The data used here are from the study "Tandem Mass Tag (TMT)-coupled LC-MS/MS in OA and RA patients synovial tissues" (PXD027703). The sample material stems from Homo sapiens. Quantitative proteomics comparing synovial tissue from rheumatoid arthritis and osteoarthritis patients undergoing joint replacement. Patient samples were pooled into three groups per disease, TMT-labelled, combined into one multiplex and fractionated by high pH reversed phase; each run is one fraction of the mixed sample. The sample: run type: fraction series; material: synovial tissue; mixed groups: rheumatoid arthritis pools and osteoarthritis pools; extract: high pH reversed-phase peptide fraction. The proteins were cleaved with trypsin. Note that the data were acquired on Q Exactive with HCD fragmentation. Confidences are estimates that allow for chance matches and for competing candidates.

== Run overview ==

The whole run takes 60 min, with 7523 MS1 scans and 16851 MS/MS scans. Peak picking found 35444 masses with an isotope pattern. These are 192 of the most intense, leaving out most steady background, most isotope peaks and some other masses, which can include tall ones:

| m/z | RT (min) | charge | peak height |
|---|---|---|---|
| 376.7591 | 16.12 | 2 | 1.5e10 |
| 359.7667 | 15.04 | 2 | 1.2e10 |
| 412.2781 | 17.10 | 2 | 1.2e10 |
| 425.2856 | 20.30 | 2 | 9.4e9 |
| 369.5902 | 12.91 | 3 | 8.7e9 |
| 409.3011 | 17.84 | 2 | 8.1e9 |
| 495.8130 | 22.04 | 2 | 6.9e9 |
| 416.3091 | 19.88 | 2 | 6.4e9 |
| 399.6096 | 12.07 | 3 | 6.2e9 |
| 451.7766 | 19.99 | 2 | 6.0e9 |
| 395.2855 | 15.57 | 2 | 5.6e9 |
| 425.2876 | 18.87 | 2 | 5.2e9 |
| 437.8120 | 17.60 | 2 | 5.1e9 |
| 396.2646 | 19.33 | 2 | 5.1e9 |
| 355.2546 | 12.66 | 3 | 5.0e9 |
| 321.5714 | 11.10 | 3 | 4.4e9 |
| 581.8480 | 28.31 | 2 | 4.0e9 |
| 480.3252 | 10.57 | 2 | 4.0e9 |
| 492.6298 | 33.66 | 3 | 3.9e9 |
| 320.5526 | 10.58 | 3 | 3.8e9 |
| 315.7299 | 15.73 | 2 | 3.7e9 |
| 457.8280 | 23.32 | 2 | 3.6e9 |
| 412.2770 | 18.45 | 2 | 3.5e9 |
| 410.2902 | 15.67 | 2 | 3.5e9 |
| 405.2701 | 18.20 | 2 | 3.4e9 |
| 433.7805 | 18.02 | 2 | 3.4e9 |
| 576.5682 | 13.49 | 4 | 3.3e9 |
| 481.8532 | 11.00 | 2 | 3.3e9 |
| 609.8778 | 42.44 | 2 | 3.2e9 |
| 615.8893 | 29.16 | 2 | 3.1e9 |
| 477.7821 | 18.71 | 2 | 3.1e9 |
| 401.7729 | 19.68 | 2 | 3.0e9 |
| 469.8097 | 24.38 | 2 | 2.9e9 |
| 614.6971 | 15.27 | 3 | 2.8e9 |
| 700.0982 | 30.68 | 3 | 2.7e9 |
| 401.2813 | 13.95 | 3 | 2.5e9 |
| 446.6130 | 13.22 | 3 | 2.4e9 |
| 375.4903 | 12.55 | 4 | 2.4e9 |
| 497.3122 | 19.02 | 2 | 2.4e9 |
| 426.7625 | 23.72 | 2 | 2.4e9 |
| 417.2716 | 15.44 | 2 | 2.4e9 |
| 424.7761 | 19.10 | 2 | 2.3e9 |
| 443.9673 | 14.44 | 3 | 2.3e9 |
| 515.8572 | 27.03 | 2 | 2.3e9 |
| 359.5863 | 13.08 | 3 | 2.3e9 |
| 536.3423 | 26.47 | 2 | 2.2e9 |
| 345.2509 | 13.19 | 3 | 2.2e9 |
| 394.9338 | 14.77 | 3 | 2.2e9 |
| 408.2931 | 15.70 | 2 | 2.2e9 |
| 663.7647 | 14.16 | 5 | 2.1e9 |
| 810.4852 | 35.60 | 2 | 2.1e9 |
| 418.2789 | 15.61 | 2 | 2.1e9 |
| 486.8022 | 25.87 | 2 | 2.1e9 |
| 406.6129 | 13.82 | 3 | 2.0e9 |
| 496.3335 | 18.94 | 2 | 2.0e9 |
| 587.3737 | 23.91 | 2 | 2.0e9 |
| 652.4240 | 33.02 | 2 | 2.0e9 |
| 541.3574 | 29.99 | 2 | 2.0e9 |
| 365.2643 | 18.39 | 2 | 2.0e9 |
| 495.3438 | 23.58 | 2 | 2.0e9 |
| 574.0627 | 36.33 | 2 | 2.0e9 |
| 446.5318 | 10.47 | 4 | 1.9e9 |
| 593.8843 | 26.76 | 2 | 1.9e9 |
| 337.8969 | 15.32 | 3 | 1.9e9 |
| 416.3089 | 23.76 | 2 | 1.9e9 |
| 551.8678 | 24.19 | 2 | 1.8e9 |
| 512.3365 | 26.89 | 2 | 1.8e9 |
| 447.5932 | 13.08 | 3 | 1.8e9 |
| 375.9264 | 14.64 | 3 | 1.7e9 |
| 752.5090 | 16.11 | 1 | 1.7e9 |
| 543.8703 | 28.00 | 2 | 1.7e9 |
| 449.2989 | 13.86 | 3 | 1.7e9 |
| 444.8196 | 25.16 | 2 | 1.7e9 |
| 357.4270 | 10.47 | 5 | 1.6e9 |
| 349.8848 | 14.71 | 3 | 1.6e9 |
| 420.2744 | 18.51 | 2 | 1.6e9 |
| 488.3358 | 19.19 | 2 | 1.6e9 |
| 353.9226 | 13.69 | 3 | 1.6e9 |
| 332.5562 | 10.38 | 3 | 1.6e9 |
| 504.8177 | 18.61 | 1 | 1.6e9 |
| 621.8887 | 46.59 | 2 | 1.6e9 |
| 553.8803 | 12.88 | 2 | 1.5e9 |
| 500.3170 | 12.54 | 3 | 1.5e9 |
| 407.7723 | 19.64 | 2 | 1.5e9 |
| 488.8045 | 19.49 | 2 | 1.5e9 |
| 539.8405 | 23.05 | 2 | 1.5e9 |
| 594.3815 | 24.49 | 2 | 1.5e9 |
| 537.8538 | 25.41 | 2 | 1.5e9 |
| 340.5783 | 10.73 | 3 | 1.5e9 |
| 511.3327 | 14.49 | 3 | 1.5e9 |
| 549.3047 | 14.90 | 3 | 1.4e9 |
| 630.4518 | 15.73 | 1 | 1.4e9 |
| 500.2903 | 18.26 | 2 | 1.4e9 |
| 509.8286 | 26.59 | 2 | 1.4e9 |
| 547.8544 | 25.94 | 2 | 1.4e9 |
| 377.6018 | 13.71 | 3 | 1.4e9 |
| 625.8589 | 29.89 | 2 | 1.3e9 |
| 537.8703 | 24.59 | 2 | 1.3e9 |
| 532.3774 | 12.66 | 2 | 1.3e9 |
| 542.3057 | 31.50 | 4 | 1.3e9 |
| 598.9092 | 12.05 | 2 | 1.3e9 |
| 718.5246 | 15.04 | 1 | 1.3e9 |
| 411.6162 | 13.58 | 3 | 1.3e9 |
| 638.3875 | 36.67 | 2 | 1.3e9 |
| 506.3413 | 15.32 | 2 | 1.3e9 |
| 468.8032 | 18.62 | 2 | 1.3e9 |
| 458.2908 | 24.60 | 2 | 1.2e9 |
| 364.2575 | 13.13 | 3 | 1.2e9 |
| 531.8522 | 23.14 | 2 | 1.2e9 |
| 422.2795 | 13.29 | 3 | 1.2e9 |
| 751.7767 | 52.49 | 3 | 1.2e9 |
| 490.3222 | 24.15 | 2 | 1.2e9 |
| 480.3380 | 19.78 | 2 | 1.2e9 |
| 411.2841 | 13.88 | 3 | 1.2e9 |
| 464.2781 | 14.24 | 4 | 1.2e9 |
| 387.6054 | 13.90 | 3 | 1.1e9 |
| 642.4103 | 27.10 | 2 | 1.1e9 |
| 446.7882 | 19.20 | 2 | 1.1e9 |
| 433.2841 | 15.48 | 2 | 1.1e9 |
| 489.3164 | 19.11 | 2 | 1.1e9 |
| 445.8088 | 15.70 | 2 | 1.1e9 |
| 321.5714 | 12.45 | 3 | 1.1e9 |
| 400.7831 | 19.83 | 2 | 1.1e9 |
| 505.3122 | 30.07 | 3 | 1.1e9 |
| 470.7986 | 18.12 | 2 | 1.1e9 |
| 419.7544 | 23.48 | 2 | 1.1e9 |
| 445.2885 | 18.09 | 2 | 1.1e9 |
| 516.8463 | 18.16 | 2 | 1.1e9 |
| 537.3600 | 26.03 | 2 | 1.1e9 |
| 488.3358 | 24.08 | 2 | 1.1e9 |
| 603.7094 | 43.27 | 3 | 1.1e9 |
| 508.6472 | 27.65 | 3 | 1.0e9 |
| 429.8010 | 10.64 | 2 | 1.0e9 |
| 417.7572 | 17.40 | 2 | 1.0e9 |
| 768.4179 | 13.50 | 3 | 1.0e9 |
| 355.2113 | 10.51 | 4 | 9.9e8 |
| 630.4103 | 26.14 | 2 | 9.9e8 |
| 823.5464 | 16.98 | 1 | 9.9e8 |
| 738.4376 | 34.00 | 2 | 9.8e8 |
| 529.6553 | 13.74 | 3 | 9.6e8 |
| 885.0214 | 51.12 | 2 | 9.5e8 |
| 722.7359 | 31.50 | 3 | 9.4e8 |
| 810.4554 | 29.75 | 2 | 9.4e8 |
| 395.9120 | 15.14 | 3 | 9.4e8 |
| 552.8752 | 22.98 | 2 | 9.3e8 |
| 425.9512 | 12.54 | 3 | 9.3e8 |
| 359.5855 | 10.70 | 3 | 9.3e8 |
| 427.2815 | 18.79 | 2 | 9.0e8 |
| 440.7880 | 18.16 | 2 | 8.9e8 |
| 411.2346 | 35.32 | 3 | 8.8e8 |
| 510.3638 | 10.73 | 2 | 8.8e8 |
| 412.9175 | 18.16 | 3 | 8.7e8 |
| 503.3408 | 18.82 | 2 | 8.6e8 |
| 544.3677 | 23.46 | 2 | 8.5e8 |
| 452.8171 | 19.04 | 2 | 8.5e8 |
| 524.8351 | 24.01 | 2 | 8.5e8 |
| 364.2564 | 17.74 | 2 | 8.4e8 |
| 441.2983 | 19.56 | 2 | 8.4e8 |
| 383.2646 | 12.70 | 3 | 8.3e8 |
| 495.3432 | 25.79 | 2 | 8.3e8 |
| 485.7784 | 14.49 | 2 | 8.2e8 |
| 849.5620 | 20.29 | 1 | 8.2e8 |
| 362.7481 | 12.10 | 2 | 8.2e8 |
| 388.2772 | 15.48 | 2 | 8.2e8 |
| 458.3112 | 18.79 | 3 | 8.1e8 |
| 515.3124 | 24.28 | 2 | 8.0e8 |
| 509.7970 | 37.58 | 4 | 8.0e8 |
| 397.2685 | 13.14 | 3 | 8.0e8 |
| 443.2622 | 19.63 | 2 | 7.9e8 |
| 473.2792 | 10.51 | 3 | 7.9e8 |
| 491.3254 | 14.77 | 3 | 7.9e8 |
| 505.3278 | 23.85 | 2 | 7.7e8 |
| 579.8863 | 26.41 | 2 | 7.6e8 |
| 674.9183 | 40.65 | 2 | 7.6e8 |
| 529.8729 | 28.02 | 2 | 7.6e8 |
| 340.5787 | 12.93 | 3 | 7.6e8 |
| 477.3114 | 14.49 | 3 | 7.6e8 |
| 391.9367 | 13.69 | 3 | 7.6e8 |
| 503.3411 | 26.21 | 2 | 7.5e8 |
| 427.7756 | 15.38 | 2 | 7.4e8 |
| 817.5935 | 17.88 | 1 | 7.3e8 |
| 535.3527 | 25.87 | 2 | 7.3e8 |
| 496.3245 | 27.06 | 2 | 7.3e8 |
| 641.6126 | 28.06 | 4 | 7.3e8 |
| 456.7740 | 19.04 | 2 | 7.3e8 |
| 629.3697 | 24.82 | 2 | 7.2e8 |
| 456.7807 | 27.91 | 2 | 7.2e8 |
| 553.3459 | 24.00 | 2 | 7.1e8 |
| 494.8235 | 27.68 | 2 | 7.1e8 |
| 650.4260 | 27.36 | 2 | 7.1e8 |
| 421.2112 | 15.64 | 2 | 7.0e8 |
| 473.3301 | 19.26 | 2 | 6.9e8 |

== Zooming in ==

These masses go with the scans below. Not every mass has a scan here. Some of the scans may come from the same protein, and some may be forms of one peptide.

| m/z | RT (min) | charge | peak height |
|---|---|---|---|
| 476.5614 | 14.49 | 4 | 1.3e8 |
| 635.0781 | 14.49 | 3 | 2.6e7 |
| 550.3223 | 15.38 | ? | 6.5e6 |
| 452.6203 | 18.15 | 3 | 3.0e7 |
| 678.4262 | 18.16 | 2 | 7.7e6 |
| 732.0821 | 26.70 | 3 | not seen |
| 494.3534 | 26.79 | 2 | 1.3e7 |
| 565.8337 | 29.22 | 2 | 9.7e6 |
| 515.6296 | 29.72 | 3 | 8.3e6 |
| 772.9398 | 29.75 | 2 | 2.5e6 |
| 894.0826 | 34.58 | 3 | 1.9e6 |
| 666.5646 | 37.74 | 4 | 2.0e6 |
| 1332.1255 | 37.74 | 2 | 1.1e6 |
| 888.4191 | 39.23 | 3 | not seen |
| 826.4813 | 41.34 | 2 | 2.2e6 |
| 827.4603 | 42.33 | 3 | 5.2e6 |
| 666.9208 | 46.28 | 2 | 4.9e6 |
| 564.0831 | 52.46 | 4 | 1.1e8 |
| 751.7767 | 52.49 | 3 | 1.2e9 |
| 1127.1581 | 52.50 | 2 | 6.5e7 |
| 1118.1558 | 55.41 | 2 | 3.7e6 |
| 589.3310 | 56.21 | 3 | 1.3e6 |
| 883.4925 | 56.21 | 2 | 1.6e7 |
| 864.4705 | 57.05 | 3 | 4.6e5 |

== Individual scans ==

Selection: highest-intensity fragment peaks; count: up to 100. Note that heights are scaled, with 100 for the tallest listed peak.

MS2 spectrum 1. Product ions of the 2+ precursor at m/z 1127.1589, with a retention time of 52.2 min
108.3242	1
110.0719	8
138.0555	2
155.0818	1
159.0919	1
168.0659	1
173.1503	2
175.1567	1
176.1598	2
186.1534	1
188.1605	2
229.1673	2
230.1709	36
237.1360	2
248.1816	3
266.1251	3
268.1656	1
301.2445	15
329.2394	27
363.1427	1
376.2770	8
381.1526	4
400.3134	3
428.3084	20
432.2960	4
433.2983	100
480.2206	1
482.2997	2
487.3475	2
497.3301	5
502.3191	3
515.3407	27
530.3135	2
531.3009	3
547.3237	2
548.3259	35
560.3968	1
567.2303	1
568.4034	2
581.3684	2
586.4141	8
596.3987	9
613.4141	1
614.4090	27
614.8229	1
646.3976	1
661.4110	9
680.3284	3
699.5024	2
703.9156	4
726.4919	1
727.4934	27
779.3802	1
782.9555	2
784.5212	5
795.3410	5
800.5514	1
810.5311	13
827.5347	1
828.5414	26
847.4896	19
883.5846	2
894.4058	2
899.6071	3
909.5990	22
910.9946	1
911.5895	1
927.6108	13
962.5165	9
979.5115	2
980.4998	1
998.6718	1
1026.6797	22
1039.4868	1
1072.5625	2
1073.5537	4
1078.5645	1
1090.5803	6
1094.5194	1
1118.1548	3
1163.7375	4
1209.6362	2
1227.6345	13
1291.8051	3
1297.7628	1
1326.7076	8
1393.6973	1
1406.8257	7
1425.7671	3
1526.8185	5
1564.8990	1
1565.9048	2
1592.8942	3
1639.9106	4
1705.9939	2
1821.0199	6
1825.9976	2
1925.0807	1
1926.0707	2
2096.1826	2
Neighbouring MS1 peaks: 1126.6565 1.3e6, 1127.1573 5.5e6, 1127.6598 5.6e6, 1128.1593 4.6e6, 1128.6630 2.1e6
Assignment: (tmt)-VVSVLTVVHQDWLN(deam)GK(tmt)
Confidence in the match: 99%
Also possible: none in contention
Fragment annotation: y1 at 376.2770, y2 at 433.2983, y3 at 548.3259, y4 at 661.4110, y5 at 847.4896, y6 at 962.5165, y7 at 1090.5803, y8 at 1227.6345, y9 at 1326.7076, y10 at 1425.7671, y11 at 1526.8185, y12 at 1639.9106, y14 at 1825.9976, y15 at 1925.0807, b1 at 329.2394, b2 at 428.3084, b3 at 515.3407, b4 at 614.4090, b5 at 727.4934, b6 at 828.5414, b7 at 927.6108, b8 at 1026.6797, b9 at 1163.7375, b10 at 1291.8051, b10^2 at 646.3976, b11 at 1406.8257, b11^2 at 703.9156, b12 at 1592.8942, b13 at 1705.9939, b14 at 1821.0199, y3-H2O at 530.3135, y3-NH3 at 531.3009, y7-H2O at 1072.5625, y7-NH3 at 1073.5537, b3-H2O at 497.3301, b4-H2O at 596.3987, b6-H2O at 810.5311, b7-H2O at 909.5990, a1 at 301.2445, a2 at 400.3134, a3 at 487.3475, a4 at 586.4141, a5 at 699.5024, a6 at 800.5514, a12 at 1564.8990, parent-H2O^2 at 1118.1548, internal VH at 237.1360, internal HQ at 266.1251, internal HQD at 381.1526, internal VHQD at 480.2206, internal HQDW at 567.2303, imm H at 110.0719, imm W at 159.0919, cleaved tag at 230.1709, a12+i at 1565.9048, y15+i at 1926.0707

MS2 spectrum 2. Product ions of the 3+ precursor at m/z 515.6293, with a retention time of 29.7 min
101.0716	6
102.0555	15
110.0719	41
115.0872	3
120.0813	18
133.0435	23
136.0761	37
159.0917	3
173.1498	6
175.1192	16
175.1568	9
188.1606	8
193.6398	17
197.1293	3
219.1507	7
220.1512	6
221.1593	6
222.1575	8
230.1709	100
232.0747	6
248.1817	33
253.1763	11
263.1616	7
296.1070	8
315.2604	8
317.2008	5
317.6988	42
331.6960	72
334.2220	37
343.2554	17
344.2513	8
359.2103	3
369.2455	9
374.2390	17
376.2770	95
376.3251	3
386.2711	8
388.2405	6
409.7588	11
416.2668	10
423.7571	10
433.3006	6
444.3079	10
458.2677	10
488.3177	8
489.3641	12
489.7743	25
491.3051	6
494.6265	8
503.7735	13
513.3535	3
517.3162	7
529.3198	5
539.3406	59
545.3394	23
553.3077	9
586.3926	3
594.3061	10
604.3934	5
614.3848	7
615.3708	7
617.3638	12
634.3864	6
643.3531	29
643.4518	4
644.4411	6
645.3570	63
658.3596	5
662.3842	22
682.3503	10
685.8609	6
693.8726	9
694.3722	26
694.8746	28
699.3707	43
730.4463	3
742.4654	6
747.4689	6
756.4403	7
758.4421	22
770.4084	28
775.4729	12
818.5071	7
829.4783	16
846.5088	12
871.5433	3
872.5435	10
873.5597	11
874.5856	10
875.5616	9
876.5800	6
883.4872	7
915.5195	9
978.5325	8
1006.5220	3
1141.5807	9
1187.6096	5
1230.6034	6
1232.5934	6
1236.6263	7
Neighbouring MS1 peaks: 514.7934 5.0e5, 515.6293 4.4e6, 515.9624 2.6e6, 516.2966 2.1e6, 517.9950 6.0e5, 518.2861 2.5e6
Assignment: (tmt)-RFEIAC(cam)YK(tmt)
Confidence in the match: 99%
Also possible: none in contention
Fragment annotation: y1 at 376.2770, y2 at 539.3406, y3 at 699.3707, y4 at 770.4084, y5 at 883.4872, b1 at 386.2711, b1^2 at 193.6398, b3 at 662.3842, b3^2 at 331.6960, b4 at 775.4729, b4^2 at 388.2405, b5 at 846.5088, b5^2 at 423.7571, b6^2 at 503.7735, y3-NH3 at 682.3503, b3-NH3 at 645.3570, b4-NH3 at 758.4421, b5-NH3 at 829.4783, a3 at 634.3864, a4 at 747.4689, a5 at 818.5071, imm E at 102.0555, imm F at 120.0813, imm C(cam) at 133.0435, imm Y at 136.0761, cleaved tag at 230.1709

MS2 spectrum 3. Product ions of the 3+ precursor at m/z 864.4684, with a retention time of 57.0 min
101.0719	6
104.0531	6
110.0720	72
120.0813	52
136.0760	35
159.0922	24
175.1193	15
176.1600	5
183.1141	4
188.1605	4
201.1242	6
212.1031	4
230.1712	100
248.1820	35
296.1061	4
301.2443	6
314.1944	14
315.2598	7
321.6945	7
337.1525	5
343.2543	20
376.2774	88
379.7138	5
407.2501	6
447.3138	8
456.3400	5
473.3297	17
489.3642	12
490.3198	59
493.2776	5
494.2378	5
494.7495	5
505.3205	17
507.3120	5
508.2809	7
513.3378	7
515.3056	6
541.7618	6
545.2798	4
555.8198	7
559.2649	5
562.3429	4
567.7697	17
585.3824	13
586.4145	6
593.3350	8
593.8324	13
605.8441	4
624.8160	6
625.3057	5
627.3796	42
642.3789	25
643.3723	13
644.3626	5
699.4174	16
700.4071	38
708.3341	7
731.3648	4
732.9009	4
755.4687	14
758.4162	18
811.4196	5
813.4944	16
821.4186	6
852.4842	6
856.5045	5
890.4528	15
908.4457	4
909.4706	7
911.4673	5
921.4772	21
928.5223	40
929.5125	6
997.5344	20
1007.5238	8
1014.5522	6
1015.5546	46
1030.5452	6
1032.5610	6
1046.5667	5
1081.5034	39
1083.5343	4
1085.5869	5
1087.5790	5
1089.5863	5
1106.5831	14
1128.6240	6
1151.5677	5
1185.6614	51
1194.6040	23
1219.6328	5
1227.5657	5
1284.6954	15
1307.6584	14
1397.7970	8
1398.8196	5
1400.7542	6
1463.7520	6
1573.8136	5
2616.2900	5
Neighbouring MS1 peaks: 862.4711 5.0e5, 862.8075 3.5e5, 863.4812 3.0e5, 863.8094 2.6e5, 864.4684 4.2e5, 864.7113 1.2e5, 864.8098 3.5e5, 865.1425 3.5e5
Assignment: (tmt)-ILEDLDSLGVLIC(cam)YMHNK(tmt)
Confidence in the match: 90%
Also possible: none in contention
Fragment annotation: y1 at 376.2774, y2 at 490.3198, y3 at 627.3796, y3^2 at 314.1944, y4 at 758.4162, y4^2 at 379.7138, y5 at 921.4772, y6 at 1081.5034, y7 at 1194.6040, y10 at 1463.7520, b1 at 343.2543, b2 at 456.3400, b3 at 585.3824, b4 at 700.4071, b5 at 813.4944, b6 at 928.5223, b7 at 1015.5546, b8 at 1128.6240, b9 at 1185.6614, b11 at 1397.7970, b7-H2O at 997.5344, a1 at 315.2598, internal SL-H2O at 183.1141, internal SL at 201.1242, imm M at 104.0531, imm H at 110.0720, imm Y at 136.0760, cleaved tag at 230.1712

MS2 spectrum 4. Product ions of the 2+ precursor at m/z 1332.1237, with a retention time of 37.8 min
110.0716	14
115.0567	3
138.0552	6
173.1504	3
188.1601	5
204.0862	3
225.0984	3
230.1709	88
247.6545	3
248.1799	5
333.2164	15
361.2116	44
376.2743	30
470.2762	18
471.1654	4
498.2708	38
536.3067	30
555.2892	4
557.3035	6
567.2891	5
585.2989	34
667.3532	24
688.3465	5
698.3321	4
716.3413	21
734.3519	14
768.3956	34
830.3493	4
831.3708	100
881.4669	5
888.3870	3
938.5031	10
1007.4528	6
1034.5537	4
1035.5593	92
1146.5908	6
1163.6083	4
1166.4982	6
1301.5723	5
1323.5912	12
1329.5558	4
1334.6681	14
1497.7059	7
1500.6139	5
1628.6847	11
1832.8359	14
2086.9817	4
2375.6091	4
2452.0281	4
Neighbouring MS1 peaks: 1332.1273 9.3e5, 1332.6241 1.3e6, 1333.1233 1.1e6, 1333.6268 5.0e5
Assignment: (tmt)-MHSMN(deam)GFMYGNQPGLTMC(cam)K(tmt)
Confidence in the match: 99%
Also possible: none in contention
Fragment annotation: y1 at 376.2743, y2 at 536.3067, y3 at 667.3532, y4 at 768.3956, y5 at 881.4669, y6 at 938.5031, y7 at 1035.5593, y8 at 1163.6083, y10 at 1334.6681, y14 at 1832.8359, b1 at 361.2116, b2 at 498.2708, b3 at 585.2989, b4 at 716.3413, b5 at 831.3708, b6 at 888.3870, b8 at 1166.4982, b9 at 1329.5558, b11 at 1500.6139, b12 at 1628.6847, y8-NH3 at 1146.5908, b3-H2O at 567.2891, b4-H2O at 698.3321, a1 at 333.2164, a2 at 470.2762, a3 at 557.3035, a4 at 688.3465, a9 at 1301.5723, parent-NH3^2 at 1323.5912, internal HS at 225.0984, internal HSMN(deam) at 471.1654, imm H at 110.0716, cleaved tag at 230.1709

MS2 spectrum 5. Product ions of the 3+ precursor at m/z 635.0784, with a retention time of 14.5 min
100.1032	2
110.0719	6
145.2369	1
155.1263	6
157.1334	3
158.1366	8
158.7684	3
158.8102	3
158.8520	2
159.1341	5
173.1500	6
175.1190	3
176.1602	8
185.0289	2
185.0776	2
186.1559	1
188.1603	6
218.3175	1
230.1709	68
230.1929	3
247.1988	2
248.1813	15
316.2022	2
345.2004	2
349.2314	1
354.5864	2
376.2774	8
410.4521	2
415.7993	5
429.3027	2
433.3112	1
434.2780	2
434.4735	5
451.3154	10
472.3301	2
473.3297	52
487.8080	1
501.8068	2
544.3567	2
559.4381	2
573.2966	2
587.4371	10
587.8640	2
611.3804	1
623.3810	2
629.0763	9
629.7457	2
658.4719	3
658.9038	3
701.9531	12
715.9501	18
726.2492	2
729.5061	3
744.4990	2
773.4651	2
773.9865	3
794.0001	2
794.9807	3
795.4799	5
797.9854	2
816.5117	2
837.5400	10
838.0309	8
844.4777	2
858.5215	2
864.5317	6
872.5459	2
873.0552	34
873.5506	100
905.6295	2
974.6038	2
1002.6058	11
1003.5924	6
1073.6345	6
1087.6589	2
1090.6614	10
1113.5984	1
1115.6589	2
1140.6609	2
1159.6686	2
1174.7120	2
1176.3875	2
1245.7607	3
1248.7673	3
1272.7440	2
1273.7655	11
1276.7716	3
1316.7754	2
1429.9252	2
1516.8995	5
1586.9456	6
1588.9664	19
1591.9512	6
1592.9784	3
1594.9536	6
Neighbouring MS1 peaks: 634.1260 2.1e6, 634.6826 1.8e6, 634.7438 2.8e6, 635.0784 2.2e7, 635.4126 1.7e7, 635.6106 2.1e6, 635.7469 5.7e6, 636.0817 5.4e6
Assignment: (tmt)-K(tmt)AASGEAK(tmt)PK(tmt)
Confidence in the match: 99%
Also possible: none in contention
Fragment annotation: y1 at 376.2774, y2 at 473.3297, y3^2 at 415.7993, y4^2 at 451.3154, y6^2 at 544.3567, y7 at 1174.7120, y7^2 at 587.8640, y8 at 1245.7607, y8^2 at 623.3810, y9 at 1316.7754, y9^2 at 658.9038, b1 at 587.4371, b2 at 658.4719, b3 at 729.5061, b5 at 873.5506, b6 at 1002.6058, b6^2 at 501.8068, b7 at 1073.6345, b8^2 at 715.9501, a1 at 559.4381, a6 at 974.6038, parent-H2O^3 at 629.0763, internal AK(tmt) at 429.3027, cleaved tag at 230.1709

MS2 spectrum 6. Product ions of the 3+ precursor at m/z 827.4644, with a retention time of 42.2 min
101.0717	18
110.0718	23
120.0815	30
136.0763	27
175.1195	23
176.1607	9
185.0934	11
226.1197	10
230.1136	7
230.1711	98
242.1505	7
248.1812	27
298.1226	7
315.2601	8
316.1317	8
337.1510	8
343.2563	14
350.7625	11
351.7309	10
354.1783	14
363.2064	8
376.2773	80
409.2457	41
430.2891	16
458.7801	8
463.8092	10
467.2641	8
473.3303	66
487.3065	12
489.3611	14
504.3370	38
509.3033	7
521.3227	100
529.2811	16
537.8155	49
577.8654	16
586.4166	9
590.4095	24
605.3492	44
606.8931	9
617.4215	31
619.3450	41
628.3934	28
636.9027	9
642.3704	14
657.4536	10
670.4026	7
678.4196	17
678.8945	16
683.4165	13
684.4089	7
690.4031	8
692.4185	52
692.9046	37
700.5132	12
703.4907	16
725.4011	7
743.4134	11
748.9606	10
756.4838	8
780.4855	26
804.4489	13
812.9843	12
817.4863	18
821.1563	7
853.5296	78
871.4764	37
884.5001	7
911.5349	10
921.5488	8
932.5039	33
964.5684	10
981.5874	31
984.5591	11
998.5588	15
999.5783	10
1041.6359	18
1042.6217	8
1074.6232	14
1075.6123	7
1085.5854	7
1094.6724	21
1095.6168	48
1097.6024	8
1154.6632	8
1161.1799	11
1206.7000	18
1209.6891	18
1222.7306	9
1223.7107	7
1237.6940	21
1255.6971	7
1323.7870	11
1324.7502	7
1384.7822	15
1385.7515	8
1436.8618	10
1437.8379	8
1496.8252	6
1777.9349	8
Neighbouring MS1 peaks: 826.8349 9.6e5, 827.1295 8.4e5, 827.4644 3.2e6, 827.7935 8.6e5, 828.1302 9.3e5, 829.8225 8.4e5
Assignment: (tmt)-K(tmt)DDVTGYFPSMYLQK(tmt) isolated at M+1
Confidence in the match: 90%
Also possible: none in contention
Fragment annotation: y1 at 376.2773, y2 at 504.3370, y3 at 617.4215, y4 at 780.4855, y5 at 911.5349, y6 at 998.5588, y7 at 1095.6168, b2^2 at 351.7309, b3 at 817.4863, b3^2 at 409.2457, b4^2 at 458.7801, b5^2 at 509.3033, b6 at 1074.6232, b6^2 at 537.8155, b7 at 1237.6940, b7^2 at 619.3450, y2-NH3 at 487.3065, a7 at 1209.6891, internal PSM-H2O at 298.1226, internal PSM at 316.1317, imm Q at 101.0717, imm F at 120.0815, imm Y at 136.0763, cleaved tag at 230.1711

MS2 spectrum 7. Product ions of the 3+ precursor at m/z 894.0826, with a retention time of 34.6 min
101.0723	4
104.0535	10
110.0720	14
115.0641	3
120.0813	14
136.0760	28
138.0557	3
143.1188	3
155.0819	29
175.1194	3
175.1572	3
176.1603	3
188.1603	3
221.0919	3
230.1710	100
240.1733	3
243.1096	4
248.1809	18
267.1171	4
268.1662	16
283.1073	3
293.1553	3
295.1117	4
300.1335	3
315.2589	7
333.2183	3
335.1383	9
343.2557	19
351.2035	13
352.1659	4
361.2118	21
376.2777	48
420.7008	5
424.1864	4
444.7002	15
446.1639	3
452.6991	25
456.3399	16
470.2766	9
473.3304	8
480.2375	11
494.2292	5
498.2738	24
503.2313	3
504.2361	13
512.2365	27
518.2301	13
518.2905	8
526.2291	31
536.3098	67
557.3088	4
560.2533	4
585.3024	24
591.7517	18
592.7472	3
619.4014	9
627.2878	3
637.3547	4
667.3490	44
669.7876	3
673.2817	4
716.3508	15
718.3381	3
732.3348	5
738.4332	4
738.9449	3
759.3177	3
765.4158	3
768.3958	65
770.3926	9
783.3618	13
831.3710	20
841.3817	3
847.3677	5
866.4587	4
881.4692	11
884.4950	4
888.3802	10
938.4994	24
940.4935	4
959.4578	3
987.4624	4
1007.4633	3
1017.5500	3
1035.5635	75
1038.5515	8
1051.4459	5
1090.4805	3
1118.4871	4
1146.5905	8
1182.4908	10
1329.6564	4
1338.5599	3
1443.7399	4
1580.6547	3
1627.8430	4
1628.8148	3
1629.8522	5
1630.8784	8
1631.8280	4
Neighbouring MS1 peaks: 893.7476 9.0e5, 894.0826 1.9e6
Assignment: (tmt)-MHSMN(deam)GFM(ox)YGNQPGLTMC(cam)K(tmt) isolated at M+1
Confidence in the match: 90%
Also possible: none in contention
Fragment annotation: y1 at 376.2777, y2 at 536.3098, y3 at 667.3490, y4 at 768.3958, y5 at 881.4692, y6 at 938.4994, y7 at 1035.5635, b1 at 361.2118, b2 at 498.2738, b3 at 585.3024, b3^2 at 293.1553, b4 at 716.3508, b5 at 831.3710, b6 at 888.3802, b6^2 at 444.7002, b7^2 at 518.2301, b8 at 1182.4908, b8^2 at 591.7517, b9^2 at 673.2817, y7-H2O at 1017.5500, y8-NH3 at 1146.5905, a1 at 333.2183, a2 at 470.2766, a3 at 557.3088, internal PG at 155.0819, internal YG at 221.0919, internal NQ at 243.1096, internal FM(ox)-CO at 267.1171, internal PGL at 268.1662, internal FM(ox) at 295.1117, internal GNQ at 300.1335, internal YGN at 335.1383, imm Q at 101.0723, imm M at 104.0535, imm H at 110.0720, imm F at 120.0813, imm Y at 136.0760, cleaved tag at 230.1710

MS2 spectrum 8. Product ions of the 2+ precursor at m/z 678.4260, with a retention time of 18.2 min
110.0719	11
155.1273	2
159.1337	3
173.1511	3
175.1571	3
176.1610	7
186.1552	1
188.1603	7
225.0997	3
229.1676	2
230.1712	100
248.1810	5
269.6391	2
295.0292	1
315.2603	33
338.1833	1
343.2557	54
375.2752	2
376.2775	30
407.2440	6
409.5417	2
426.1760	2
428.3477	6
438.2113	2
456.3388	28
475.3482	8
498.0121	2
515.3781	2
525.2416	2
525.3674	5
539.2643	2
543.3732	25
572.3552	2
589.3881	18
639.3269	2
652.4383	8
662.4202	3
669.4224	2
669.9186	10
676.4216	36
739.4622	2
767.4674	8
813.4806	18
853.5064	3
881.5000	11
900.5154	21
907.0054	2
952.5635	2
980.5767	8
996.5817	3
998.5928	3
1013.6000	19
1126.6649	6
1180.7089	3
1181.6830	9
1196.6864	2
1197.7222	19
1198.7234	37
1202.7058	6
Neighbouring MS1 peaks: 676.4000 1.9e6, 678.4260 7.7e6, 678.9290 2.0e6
Assignment: (tmt)-ILSHSNVK(tmt)
Confidence in the match: 99%
Also possible: none in contention
Fragment annotation: y1 at 376.2775, y2 at 475.3482, y3 at 589.3881, y4 at 676.4216, y5 at 813.4806, y5^2 at 407.2440, y6 at 900.5154, y7 at 1013.6000, b1 at 343.2557, b2 at 456.3388, b3 at 543.3732, b5 at 767.4674, b6 at 881.5000, b7 at 980.5767, b3-H2O at 525.3674, b4-H2O at 662.4202, a1 at 315.2603, a2 at 428.3477, a3 at 515.3781, parent-H2O^2 at 669.4224, parent-NH3^2 at 669.9186, internal SH at 225.0997, internal LSH at 338.1833, internal SHSN at 426.1760, internal HSNV at 438.2113, imm H at 110.0719, cleaved tag at 230.1712

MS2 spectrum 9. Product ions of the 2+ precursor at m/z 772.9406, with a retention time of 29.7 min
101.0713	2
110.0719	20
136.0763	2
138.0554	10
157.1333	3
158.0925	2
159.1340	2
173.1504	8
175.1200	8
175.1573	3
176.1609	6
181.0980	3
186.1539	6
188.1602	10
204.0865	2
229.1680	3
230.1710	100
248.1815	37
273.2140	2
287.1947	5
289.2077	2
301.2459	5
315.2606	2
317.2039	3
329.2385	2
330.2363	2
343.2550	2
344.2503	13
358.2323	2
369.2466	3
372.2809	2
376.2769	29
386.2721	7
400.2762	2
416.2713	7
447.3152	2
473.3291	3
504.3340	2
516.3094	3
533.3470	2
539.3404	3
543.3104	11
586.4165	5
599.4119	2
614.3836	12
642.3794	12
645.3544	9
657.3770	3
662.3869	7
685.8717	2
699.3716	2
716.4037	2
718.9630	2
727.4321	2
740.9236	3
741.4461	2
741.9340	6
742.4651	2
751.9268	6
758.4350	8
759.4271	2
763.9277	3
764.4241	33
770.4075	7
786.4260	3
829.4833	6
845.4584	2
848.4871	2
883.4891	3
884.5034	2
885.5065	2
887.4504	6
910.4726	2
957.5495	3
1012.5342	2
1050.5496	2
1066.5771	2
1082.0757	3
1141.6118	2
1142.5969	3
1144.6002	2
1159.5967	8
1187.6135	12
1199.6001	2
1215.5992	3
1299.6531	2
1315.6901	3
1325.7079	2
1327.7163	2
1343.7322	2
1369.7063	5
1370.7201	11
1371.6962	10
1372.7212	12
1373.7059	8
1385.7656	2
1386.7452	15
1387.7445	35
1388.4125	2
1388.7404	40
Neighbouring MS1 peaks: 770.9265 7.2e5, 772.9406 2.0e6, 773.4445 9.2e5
The same neutral mass as scan 2, in a different charge state and at about the same time. Recurring here: scan 2's b1, b3, y1, y2, y3, y4 and y5.
Assignment: (tmt)-RFEIAC(cam)YK(tmt)
Confidence in the match: 99%
Also possible: none in contention
Fragment annotation: y1 at 376.2769, y2 at 539.3404, y3 at 699.3716, y4 at 770.4075, y5 at 883.4891, y6 at 1012.5342, y7 at 1159.5967, b1 at 386.2721, b3 at 662.3869, b2-NH3 at 516.3094, b3-NH3 at 645.3544, b4-NH3 at 758.4350, b5-NH3 at 829.4833, parent-H2O^2 at 763.9277, parent-NH3^2 at 764.4241, imm Y at 136.0763, cleaved tag at 230.1710

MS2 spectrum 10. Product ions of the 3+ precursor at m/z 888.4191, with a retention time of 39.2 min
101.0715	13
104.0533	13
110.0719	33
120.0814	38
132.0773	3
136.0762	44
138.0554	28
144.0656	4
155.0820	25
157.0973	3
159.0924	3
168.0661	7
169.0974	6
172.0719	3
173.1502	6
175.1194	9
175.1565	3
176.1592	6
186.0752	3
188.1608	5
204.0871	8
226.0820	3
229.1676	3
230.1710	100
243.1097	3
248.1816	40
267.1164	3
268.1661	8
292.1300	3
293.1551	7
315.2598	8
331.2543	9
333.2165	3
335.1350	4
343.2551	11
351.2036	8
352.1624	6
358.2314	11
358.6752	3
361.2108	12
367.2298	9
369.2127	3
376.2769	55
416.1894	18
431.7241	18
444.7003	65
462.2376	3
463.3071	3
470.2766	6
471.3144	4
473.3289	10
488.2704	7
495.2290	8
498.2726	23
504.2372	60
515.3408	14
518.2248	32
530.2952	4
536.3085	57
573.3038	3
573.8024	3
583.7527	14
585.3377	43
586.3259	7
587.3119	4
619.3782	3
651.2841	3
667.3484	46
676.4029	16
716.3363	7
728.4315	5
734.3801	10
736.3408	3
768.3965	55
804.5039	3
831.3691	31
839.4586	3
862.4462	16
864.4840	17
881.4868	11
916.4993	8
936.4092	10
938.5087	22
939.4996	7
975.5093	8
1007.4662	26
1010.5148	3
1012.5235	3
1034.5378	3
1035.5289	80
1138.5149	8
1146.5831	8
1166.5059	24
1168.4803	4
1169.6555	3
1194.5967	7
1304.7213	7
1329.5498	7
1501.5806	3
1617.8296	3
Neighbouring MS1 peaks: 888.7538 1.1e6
The same neutral mass as scan 4, at another charge. Recurring here: that scan's b8, b9, y1, y2, y3, y4, y5 and y6.
Assignment: (tmt)-MHSMN(deam)GFMYGNQPGLTMC(cam)K(tmt)
Confidence in the match: 99%
Also possible: none in contention
Fragment annotation: y1 at 376.2769, y2 at 536.3085, y3 at 667.3484, y4 at 768.3965, y5 at 881.4868, y6 at 938.5087, b1 at 361.2108, b2 at 498.2726, b3^2 at 293.1551, b4 at 716.3363, b4^2 at 358.6752, b5 at 831.3691, b5^2 at 416.1894, b6^2 at 444.7003, b8 at 1166.5059, b8^2 at 583.7527, b9 at 1329.5498, y8-NH3 at 1146.5831, y8-H2O^2 at 573.3038, y8-NH3^2 at 573.8024, a1 at 333.2165, a2 at 470.2766, a8 at 1138.5149, internal PG at 155.0820, internal GN at 172.0719, internal NQ at 243.1097, internal PGL at 268.1661, internal YGN at 335.1350, internal PGLT at 369.2127, imm Q at 101.0715, imm M at 104.0533, imm H at 110.0719, imm F at 120.0814, imm Y at 136.0762, cleaved tag at 230.1710

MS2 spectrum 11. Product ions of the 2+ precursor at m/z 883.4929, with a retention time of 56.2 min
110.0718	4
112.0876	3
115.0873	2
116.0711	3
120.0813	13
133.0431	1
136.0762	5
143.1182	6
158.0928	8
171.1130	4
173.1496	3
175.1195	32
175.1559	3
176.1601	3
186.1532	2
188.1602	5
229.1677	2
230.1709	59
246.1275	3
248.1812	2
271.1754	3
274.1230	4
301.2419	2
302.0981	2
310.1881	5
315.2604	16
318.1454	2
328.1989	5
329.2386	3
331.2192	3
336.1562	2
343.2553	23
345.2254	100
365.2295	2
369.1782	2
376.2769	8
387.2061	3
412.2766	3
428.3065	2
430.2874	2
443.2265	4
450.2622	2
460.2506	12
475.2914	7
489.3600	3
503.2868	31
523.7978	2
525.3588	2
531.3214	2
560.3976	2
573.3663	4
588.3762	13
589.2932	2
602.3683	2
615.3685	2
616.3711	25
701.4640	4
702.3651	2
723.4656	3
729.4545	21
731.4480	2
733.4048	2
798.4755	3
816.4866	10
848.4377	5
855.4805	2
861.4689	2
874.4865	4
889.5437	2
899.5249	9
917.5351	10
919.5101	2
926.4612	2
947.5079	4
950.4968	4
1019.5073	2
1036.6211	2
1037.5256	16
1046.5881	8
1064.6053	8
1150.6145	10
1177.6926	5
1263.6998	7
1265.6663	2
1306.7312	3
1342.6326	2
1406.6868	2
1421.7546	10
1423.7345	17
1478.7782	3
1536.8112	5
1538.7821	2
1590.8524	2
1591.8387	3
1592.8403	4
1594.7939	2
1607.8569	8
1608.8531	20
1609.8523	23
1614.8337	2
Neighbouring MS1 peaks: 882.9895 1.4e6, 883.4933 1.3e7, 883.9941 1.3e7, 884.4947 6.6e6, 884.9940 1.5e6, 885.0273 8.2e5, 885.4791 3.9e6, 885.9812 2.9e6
Assignment: (tmt)-LC(cam)LISTFLEDGIR
Confidence in the match: 99%
Also possible: none in contention
Fragment annotation: y1 at 175.1195, y3 at 345.2254, y4 at 460.2506, y5 at 589.2932, y8 at 950.4968, y9 at 1037.5256, y10 at 1150.6145, y11 at 1263.6998, y12 at 1423.7345, b1 at 343.2553, b2 at 503.2868, b3 at 616.3711, b4 at 729.4545, b5 at 816.4866, b6 at 917.5351, b7 at 1064.6053, b8 at 1177.6926, b9 at 1306.7312, b10 at 1421.7546, b11 at 1478.7782, y1-NH3 at 158.0928, y2-NH3 at 271.1754, y3-NH3 at 328.1989, y4-NH3 at 443.2265, b5-H2O at 798.4755, b6-H2O at 899.5249, b7-H2O at 1046.5881, a1 at 315.2604, a2 at 475.2914, a3 at 588.3762, a4 at 701.4640, a6 at 889.5437, parent-H2O^2 at 874.4865, internal GI-CO at 143.1182, internal GI at 171.1130, internal C(cam)L-CO at 246.1275, internal C(cam)L at 274.1230, internal EDG at 302.0981, internal STF-H2O at 318.1454, internal STF at 336.1562, internal C(cam)LI at 387.2061, imm R-NH3 at 112.0876, imm F at 120.0813, imm C(cam) at 133.0431, cleaved tag at 230.1709

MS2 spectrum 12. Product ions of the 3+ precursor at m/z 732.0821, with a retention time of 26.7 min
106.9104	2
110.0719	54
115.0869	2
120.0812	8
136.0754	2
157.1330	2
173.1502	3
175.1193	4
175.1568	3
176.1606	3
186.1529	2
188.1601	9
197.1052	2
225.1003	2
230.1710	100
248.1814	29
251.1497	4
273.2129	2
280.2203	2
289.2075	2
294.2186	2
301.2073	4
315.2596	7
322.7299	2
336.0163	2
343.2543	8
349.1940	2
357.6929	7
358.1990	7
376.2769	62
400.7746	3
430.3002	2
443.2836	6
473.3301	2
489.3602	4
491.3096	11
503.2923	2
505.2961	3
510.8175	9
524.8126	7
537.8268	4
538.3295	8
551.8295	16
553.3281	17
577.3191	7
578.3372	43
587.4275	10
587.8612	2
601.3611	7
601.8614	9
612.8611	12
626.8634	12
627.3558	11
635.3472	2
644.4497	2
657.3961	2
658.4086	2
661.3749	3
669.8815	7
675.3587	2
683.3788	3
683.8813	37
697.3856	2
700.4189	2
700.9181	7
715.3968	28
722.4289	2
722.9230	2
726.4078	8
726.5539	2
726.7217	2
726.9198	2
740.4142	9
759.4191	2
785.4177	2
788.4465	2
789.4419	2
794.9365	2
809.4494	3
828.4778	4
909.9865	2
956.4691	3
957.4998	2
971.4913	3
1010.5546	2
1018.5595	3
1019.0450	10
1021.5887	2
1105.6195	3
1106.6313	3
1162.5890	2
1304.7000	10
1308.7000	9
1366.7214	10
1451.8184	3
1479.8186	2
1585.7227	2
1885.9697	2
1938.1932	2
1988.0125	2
Assignment: (tmt)-K(tmt)GPSGYGFNLHSDK(tmt)
Confidence in the match: 99%
Also possible: none in contention
Fragment annotation: y1 at 376.2769, y2 at 491.3096, y3 at 578.3372, y4 at 715.3968, y4^2 at 358.1990, y5 at 828.4778, y10 at 1366.7214, b1 at 587.4275, b1^2 at 294.2186, b2 at 644.4497, b2^2 at 322.7299, b5^2 at 443.2836, b6^2 at 524.8126, b7 at 1105.6195, b7^2 at 553.3281, b8^2 at 626.8634, b9^2 at 683.8813, b10 at 1479.8186, b10^2 at 740.4142, b13^2 at 909.9865, y4-H2O at 697.3856, y4-H2O^2 at 349.1940, b9-NH3^2 at 675.3587, parent-NH3^3 at 726.4078, internal HS-CO at 197.1052, internal HS at 225.1003, internal LH at 251.1497, imm H at 110.0719, imm F at 120.0812, imm Y at 136.0754, cleaved tag at 230.1710, b7+i at 1106.6313

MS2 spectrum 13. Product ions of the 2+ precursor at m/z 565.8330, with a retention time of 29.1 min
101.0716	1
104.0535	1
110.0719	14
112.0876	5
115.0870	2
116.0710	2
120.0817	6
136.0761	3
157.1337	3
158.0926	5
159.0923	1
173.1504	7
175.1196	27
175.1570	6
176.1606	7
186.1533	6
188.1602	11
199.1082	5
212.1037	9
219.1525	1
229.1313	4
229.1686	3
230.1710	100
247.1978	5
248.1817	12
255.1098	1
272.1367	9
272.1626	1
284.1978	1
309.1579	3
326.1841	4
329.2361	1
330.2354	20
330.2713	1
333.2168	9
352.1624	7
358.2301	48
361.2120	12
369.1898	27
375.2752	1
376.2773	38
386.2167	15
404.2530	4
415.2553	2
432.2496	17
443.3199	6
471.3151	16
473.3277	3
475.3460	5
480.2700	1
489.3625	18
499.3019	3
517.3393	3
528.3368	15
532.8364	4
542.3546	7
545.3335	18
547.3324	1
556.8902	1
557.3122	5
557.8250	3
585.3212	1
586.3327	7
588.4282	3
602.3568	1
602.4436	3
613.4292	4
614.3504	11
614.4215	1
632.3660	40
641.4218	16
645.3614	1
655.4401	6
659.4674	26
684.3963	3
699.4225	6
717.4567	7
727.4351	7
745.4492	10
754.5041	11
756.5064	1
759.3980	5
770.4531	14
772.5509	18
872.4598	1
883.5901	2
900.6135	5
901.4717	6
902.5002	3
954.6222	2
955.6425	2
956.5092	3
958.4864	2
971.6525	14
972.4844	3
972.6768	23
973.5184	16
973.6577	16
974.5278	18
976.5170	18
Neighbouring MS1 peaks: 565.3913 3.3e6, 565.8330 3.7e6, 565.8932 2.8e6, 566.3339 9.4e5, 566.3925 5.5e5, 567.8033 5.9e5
Assignment: (tmt)-MAISIPNR
Confidence in the match: 99%
Also possible: none in contention
Fragment annotation: y1 at 175.1196, y3 at 386.2167, y4 at 499.3019, y5 at 586.3327, y6 at 699.4225, y7 at 770.4531, b1 at 361.2120, b2 at 432.2496, b3 at 545.3335, b4 at 632.3660, b5 at 745.4492, y1-NH3 at 158.0926, y2-NH3 at 272.1367, y3-NH3 at 369.1898, b4-H2O at 614.3504, b5-H2O at 727.4351, a1 at 333.2168, a2 at 404.2530, a3 at 517.3393, a5 at 717.4567, internal AIS at 272.1626, imm M at 104.0535, imm R-NH3 at 112.0876, cleaved tag at 230.1710

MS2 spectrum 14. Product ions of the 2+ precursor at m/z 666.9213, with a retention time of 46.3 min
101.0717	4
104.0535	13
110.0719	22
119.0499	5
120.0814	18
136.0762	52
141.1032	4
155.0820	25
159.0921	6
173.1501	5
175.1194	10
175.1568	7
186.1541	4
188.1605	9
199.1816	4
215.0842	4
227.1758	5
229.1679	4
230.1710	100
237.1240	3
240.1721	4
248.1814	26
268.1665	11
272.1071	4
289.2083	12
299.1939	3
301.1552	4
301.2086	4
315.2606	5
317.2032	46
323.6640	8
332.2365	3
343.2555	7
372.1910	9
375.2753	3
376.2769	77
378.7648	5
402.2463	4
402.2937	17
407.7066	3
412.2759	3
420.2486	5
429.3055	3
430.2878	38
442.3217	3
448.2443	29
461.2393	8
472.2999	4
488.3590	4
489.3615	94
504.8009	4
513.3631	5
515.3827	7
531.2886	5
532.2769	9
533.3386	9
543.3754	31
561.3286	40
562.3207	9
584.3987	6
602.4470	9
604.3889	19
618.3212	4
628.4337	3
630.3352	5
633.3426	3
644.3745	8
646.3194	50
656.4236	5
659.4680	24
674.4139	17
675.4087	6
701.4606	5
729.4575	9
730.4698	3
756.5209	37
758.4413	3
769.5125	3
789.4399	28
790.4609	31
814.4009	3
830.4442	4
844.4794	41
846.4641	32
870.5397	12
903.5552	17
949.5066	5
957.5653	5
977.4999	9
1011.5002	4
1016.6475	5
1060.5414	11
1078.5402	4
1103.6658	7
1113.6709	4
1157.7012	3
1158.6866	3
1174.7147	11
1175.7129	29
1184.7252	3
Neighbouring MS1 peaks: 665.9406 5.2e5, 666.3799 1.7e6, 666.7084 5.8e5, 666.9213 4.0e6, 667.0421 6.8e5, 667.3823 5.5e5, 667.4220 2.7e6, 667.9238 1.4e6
Assignment: (tmt)-SILWDLK(tmt)
Confidence in the match: 99%
Also possible: none in contention
Fragment annotation: y1 at 376.2769, y2 at 489.3615, y3 at 604.3889, y5 at 903.5552, b1 at 317.2032, b2 at 430.2878, b3 at 543.3754, b4 at 729.4575, b5 at 844.4794, b6 at 957.5653, b2-H2O at 412.2759, a1 at 289.2083, a2 at 402.2937, a3 at 515.3827, a4 at 701.4606, imm W at 159.0921, cleaved tag at 230.1710

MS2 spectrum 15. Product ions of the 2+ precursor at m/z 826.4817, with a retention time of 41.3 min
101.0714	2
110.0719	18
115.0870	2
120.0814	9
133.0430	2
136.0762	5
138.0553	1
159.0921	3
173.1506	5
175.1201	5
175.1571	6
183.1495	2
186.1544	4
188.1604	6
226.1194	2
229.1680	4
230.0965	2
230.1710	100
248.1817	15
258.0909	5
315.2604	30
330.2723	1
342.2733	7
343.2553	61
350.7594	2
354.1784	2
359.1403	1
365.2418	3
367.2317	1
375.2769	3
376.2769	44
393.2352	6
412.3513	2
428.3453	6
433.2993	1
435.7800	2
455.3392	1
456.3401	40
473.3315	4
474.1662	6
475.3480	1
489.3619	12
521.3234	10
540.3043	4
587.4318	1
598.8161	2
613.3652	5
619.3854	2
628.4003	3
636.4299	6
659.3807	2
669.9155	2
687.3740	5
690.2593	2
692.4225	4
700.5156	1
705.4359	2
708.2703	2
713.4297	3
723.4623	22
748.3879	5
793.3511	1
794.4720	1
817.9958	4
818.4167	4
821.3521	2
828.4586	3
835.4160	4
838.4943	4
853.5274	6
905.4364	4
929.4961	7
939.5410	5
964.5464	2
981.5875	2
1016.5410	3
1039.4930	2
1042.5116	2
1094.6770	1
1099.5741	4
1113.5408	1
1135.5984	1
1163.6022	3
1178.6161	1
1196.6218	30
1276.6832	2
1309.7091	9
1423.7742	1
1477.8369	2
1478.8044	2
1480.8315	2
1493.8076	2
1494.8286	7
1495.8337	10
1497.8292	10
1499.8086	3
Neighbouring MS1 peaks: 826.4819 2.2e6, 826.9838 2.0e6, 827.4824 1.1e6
Assignment: (tmt)-ILPC(cam)TDSFIK(tmt)
Confidence in the match: 99%
Also possible: none in contention
Fragment annotation: y1 at 376.2769, y2 at 489.3619, y3 at 636.4299, y4 at 723.4623, y5 at 838.4943, y6 at 939.5410, y7 at 1099.5741, y8 at 1196.6218, y8^2 at 598.8161, y9 at 1309.7091, b1 at 343.2553, b2 at 456.3401, b4 at 713.4297, b6 at 929.4961, b7 at 1016.5410, b8 at 1163.6022, b9 at 1276.6832, y8-H2O at 1178.6161, a1 at 315.2604, a2 at 428.3453, internal PC(cam)-CO at 230.0965, internal PC(cam) at 258.0909, internal PC(cam)T at 359.1403, internal PC(cam)TD at 474.1662, internal PC(cam)TDSF at 708.2703, imm F at 120.0814, imm C(cam) at 133.0430, cleaved tag at 230.1710

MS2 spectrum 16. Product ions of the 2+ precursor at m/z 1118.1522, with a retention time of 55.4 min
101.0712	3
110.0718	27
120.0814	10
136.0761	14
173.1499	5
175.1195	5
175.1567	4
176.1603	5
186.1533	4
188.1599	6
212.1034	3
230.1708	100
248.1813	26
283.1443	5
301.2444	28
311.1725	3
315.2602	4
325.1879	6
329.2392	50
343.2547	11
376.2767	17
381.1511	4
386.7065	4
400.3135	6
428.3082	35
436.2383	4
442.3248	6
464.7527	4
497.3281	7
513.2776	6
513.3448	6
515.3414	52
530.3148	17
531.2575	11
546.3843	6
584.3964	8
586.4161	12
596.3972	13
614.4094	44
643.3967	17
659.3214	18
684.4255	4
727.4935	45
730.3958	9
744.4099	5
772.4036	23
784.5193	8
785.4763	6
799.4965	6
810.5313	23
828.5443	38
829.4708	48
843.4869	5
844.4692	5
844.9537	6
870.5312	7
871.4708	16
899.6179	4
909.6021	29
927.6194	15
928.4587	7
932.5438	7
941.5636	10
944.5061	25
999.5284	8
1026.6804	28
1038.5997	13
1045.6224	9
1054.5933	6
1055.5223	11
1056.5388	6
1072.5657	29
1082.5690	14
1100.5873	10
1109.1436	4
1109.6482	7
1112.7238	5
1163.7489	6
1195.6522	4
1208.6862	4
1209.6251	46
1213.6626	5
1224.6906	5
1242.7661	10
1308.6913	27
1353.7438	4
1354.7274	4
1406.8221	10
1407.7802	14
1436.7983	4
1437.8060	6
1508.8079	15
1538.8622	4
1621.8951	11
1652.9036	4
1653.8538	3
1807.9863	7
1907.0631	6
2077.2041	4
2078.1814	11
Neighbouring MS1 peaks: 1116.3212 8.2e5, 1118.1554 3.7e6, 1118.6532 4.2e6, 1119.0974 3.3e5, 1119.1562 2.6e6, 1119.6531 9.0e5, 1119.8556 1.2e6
Relative to scan 1, the neutral mass is about 18.01 Da lighter. Shared peaks include scan 1's b4, b5, b6, b7, b8, b9, b11 and y1. Moved by the same mass: that scan's y3 to 530.3148, y4 to 643.3967, y5 to 829.4708, y6 to 944.5061, y7 to 1072.5657.
Assignment: (tmt)-VVSVLTVVHQDWLN(-nh3)GK(tmt)
Confidence in the match: 75%
Also possible: none in contention
Fragment annotation: y1 at 376.2767, y3 at 530.3148, y4 at 643.3967, y5 at 829.4708, y6 at 944.5061, y7 at 1072.5657, y8 at 1209.6251, y9 at 1308.6913, y11 at 1508.8079, y12 at 1621.8951, y14 at 1807.9863, y15 at 1907.0631, b1 at 329.2392, b2 at 428.3082, b3 at 515.3414, b4 at 614.4094, b5 at 727.4935, b6 at 828.5443, b7 at 927.6194, b8 at 1026.6804, b9 at 1163.7489, b11 at 1406.8221, b3-H2O at 497.3281, b4-H2O at 596.3972, b6-H2O at 810.5313, b7-H2O at 909.6021, a1 at 301.2444, a2 at 400.3135, a4 at 586.4161, a7 at 899.6179, parent-H2O^2 at 1109.1436, parent-NH3^2 at 1109.6482, internal HQD at 381.1511, imm Q at 101.0712, imm H at 110.0718, cleaved tag at 230.1708

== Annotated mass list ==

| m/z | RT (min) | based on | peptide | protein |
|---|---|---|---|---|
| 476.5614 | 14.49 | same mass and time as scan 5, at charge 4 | (tmt)-K(tmt)AASGEAK(tmt)PK(tmt) | H1-4 (or a close relative) |
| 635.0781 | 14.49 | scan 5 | (tmt)-K(tmt)AASGEAK(tmt)PK(tmt) | H1-4 (or a close relative) |
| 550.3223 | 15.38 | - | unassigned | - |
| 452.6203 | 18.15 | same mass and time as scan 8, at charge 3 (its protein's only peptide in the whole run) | (tmt)-ILSHSNVK(tmt) | GBP2 (rests on one peptide) |
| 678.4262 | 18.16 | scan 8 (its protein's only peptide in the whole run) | (tmt)-ILSHSNVK(tmt) | GBP2 (rests on one peptide) |
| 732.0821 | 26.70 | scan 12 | (tmt)-K(tmt)GPSGYGFNLHSDK(tmt) | NHERF1 |
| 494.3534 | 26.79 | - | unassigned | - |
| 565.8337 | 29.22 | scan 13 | (tmt)-MAISIPNR | STEAP4 |
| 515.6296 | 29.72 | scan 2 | (tmt)-RFEIAC(cam)YK(tmt) | SBDS |
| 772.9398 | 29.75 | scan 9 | (tmt)-RFEIAC(cam)YK(tmt) | SBDS |
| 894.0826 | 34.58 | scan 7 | (tmt)-MHSMN(deam)GFM(ox)YGNQPGLTMC(cam)K(tmt) isolated at M+1 | CP |
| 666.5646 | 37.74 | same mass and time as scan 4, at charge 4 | (tmt)-MHSMN(deam)GFMYGNQPGLTMC(cam)K(tmt) | CP |
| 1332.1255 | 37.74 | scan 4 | (tmt)-MHSMN(deam)GFMYGNQPGLTMC(cam)K(tmt) | CP |
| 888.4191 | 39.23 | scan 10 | (tmt)-MHSMN(deam)GFMYGNQPGLTMC(cam)K(tmt) | CP |
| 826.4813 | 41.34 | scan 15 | (tmt)-ILPC(cam)TDSFIK(tmt) | STOM |
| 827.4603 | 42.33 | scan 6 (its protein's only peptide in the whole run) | (tmt)-K(tmt)DDVTGYFPSMYLQK(tmt) isolated at M+1 | NCF1B (or a close relative) (rests on one peptide) |
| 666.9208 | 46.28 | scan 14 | (tmt)-SILWDLK(tmt) | SURF4 |
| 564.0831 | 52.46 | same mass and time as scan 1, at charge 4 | (tmt)-VVSVLTVVHQDWLN(deam)GK(tmt) | IGHG2 |
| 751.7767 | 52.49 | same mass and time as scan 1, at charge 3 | (tmt)-VVSVLTVVHQDWLN(deam)GK(tmt) | IGHG2 |
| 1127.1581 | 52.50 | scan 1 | (tmt)-VVSVLTVVHQDWLN(deam)GK(tmt) | IGHG2 |
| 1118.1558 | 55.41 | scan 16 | (tmt)-VVSVLTVVHQDWLN(-nh3)GK(tmt) (uncertain) | IGHG2, if the peptide is right |
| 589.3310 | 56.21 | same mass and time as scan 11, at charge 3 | (tmt)-LC(cam)LISTFLEDGIR | SURF4 |
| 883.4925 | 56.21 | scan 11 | (tmt)-LC(cam)LISTFLEDGIR | SURF4 |
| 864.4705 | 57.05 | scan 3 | (tmt)-ILEDLDSLGVLIC(cam)YMHNK(tmt) | ACOT9 |

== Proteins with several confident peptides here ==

- Scans 11 and 14: 2 peptides of Surfeit locus protein 4 (SURF4, O15260). These scans cover residues 31-43 and 109-115 of its 269 residues.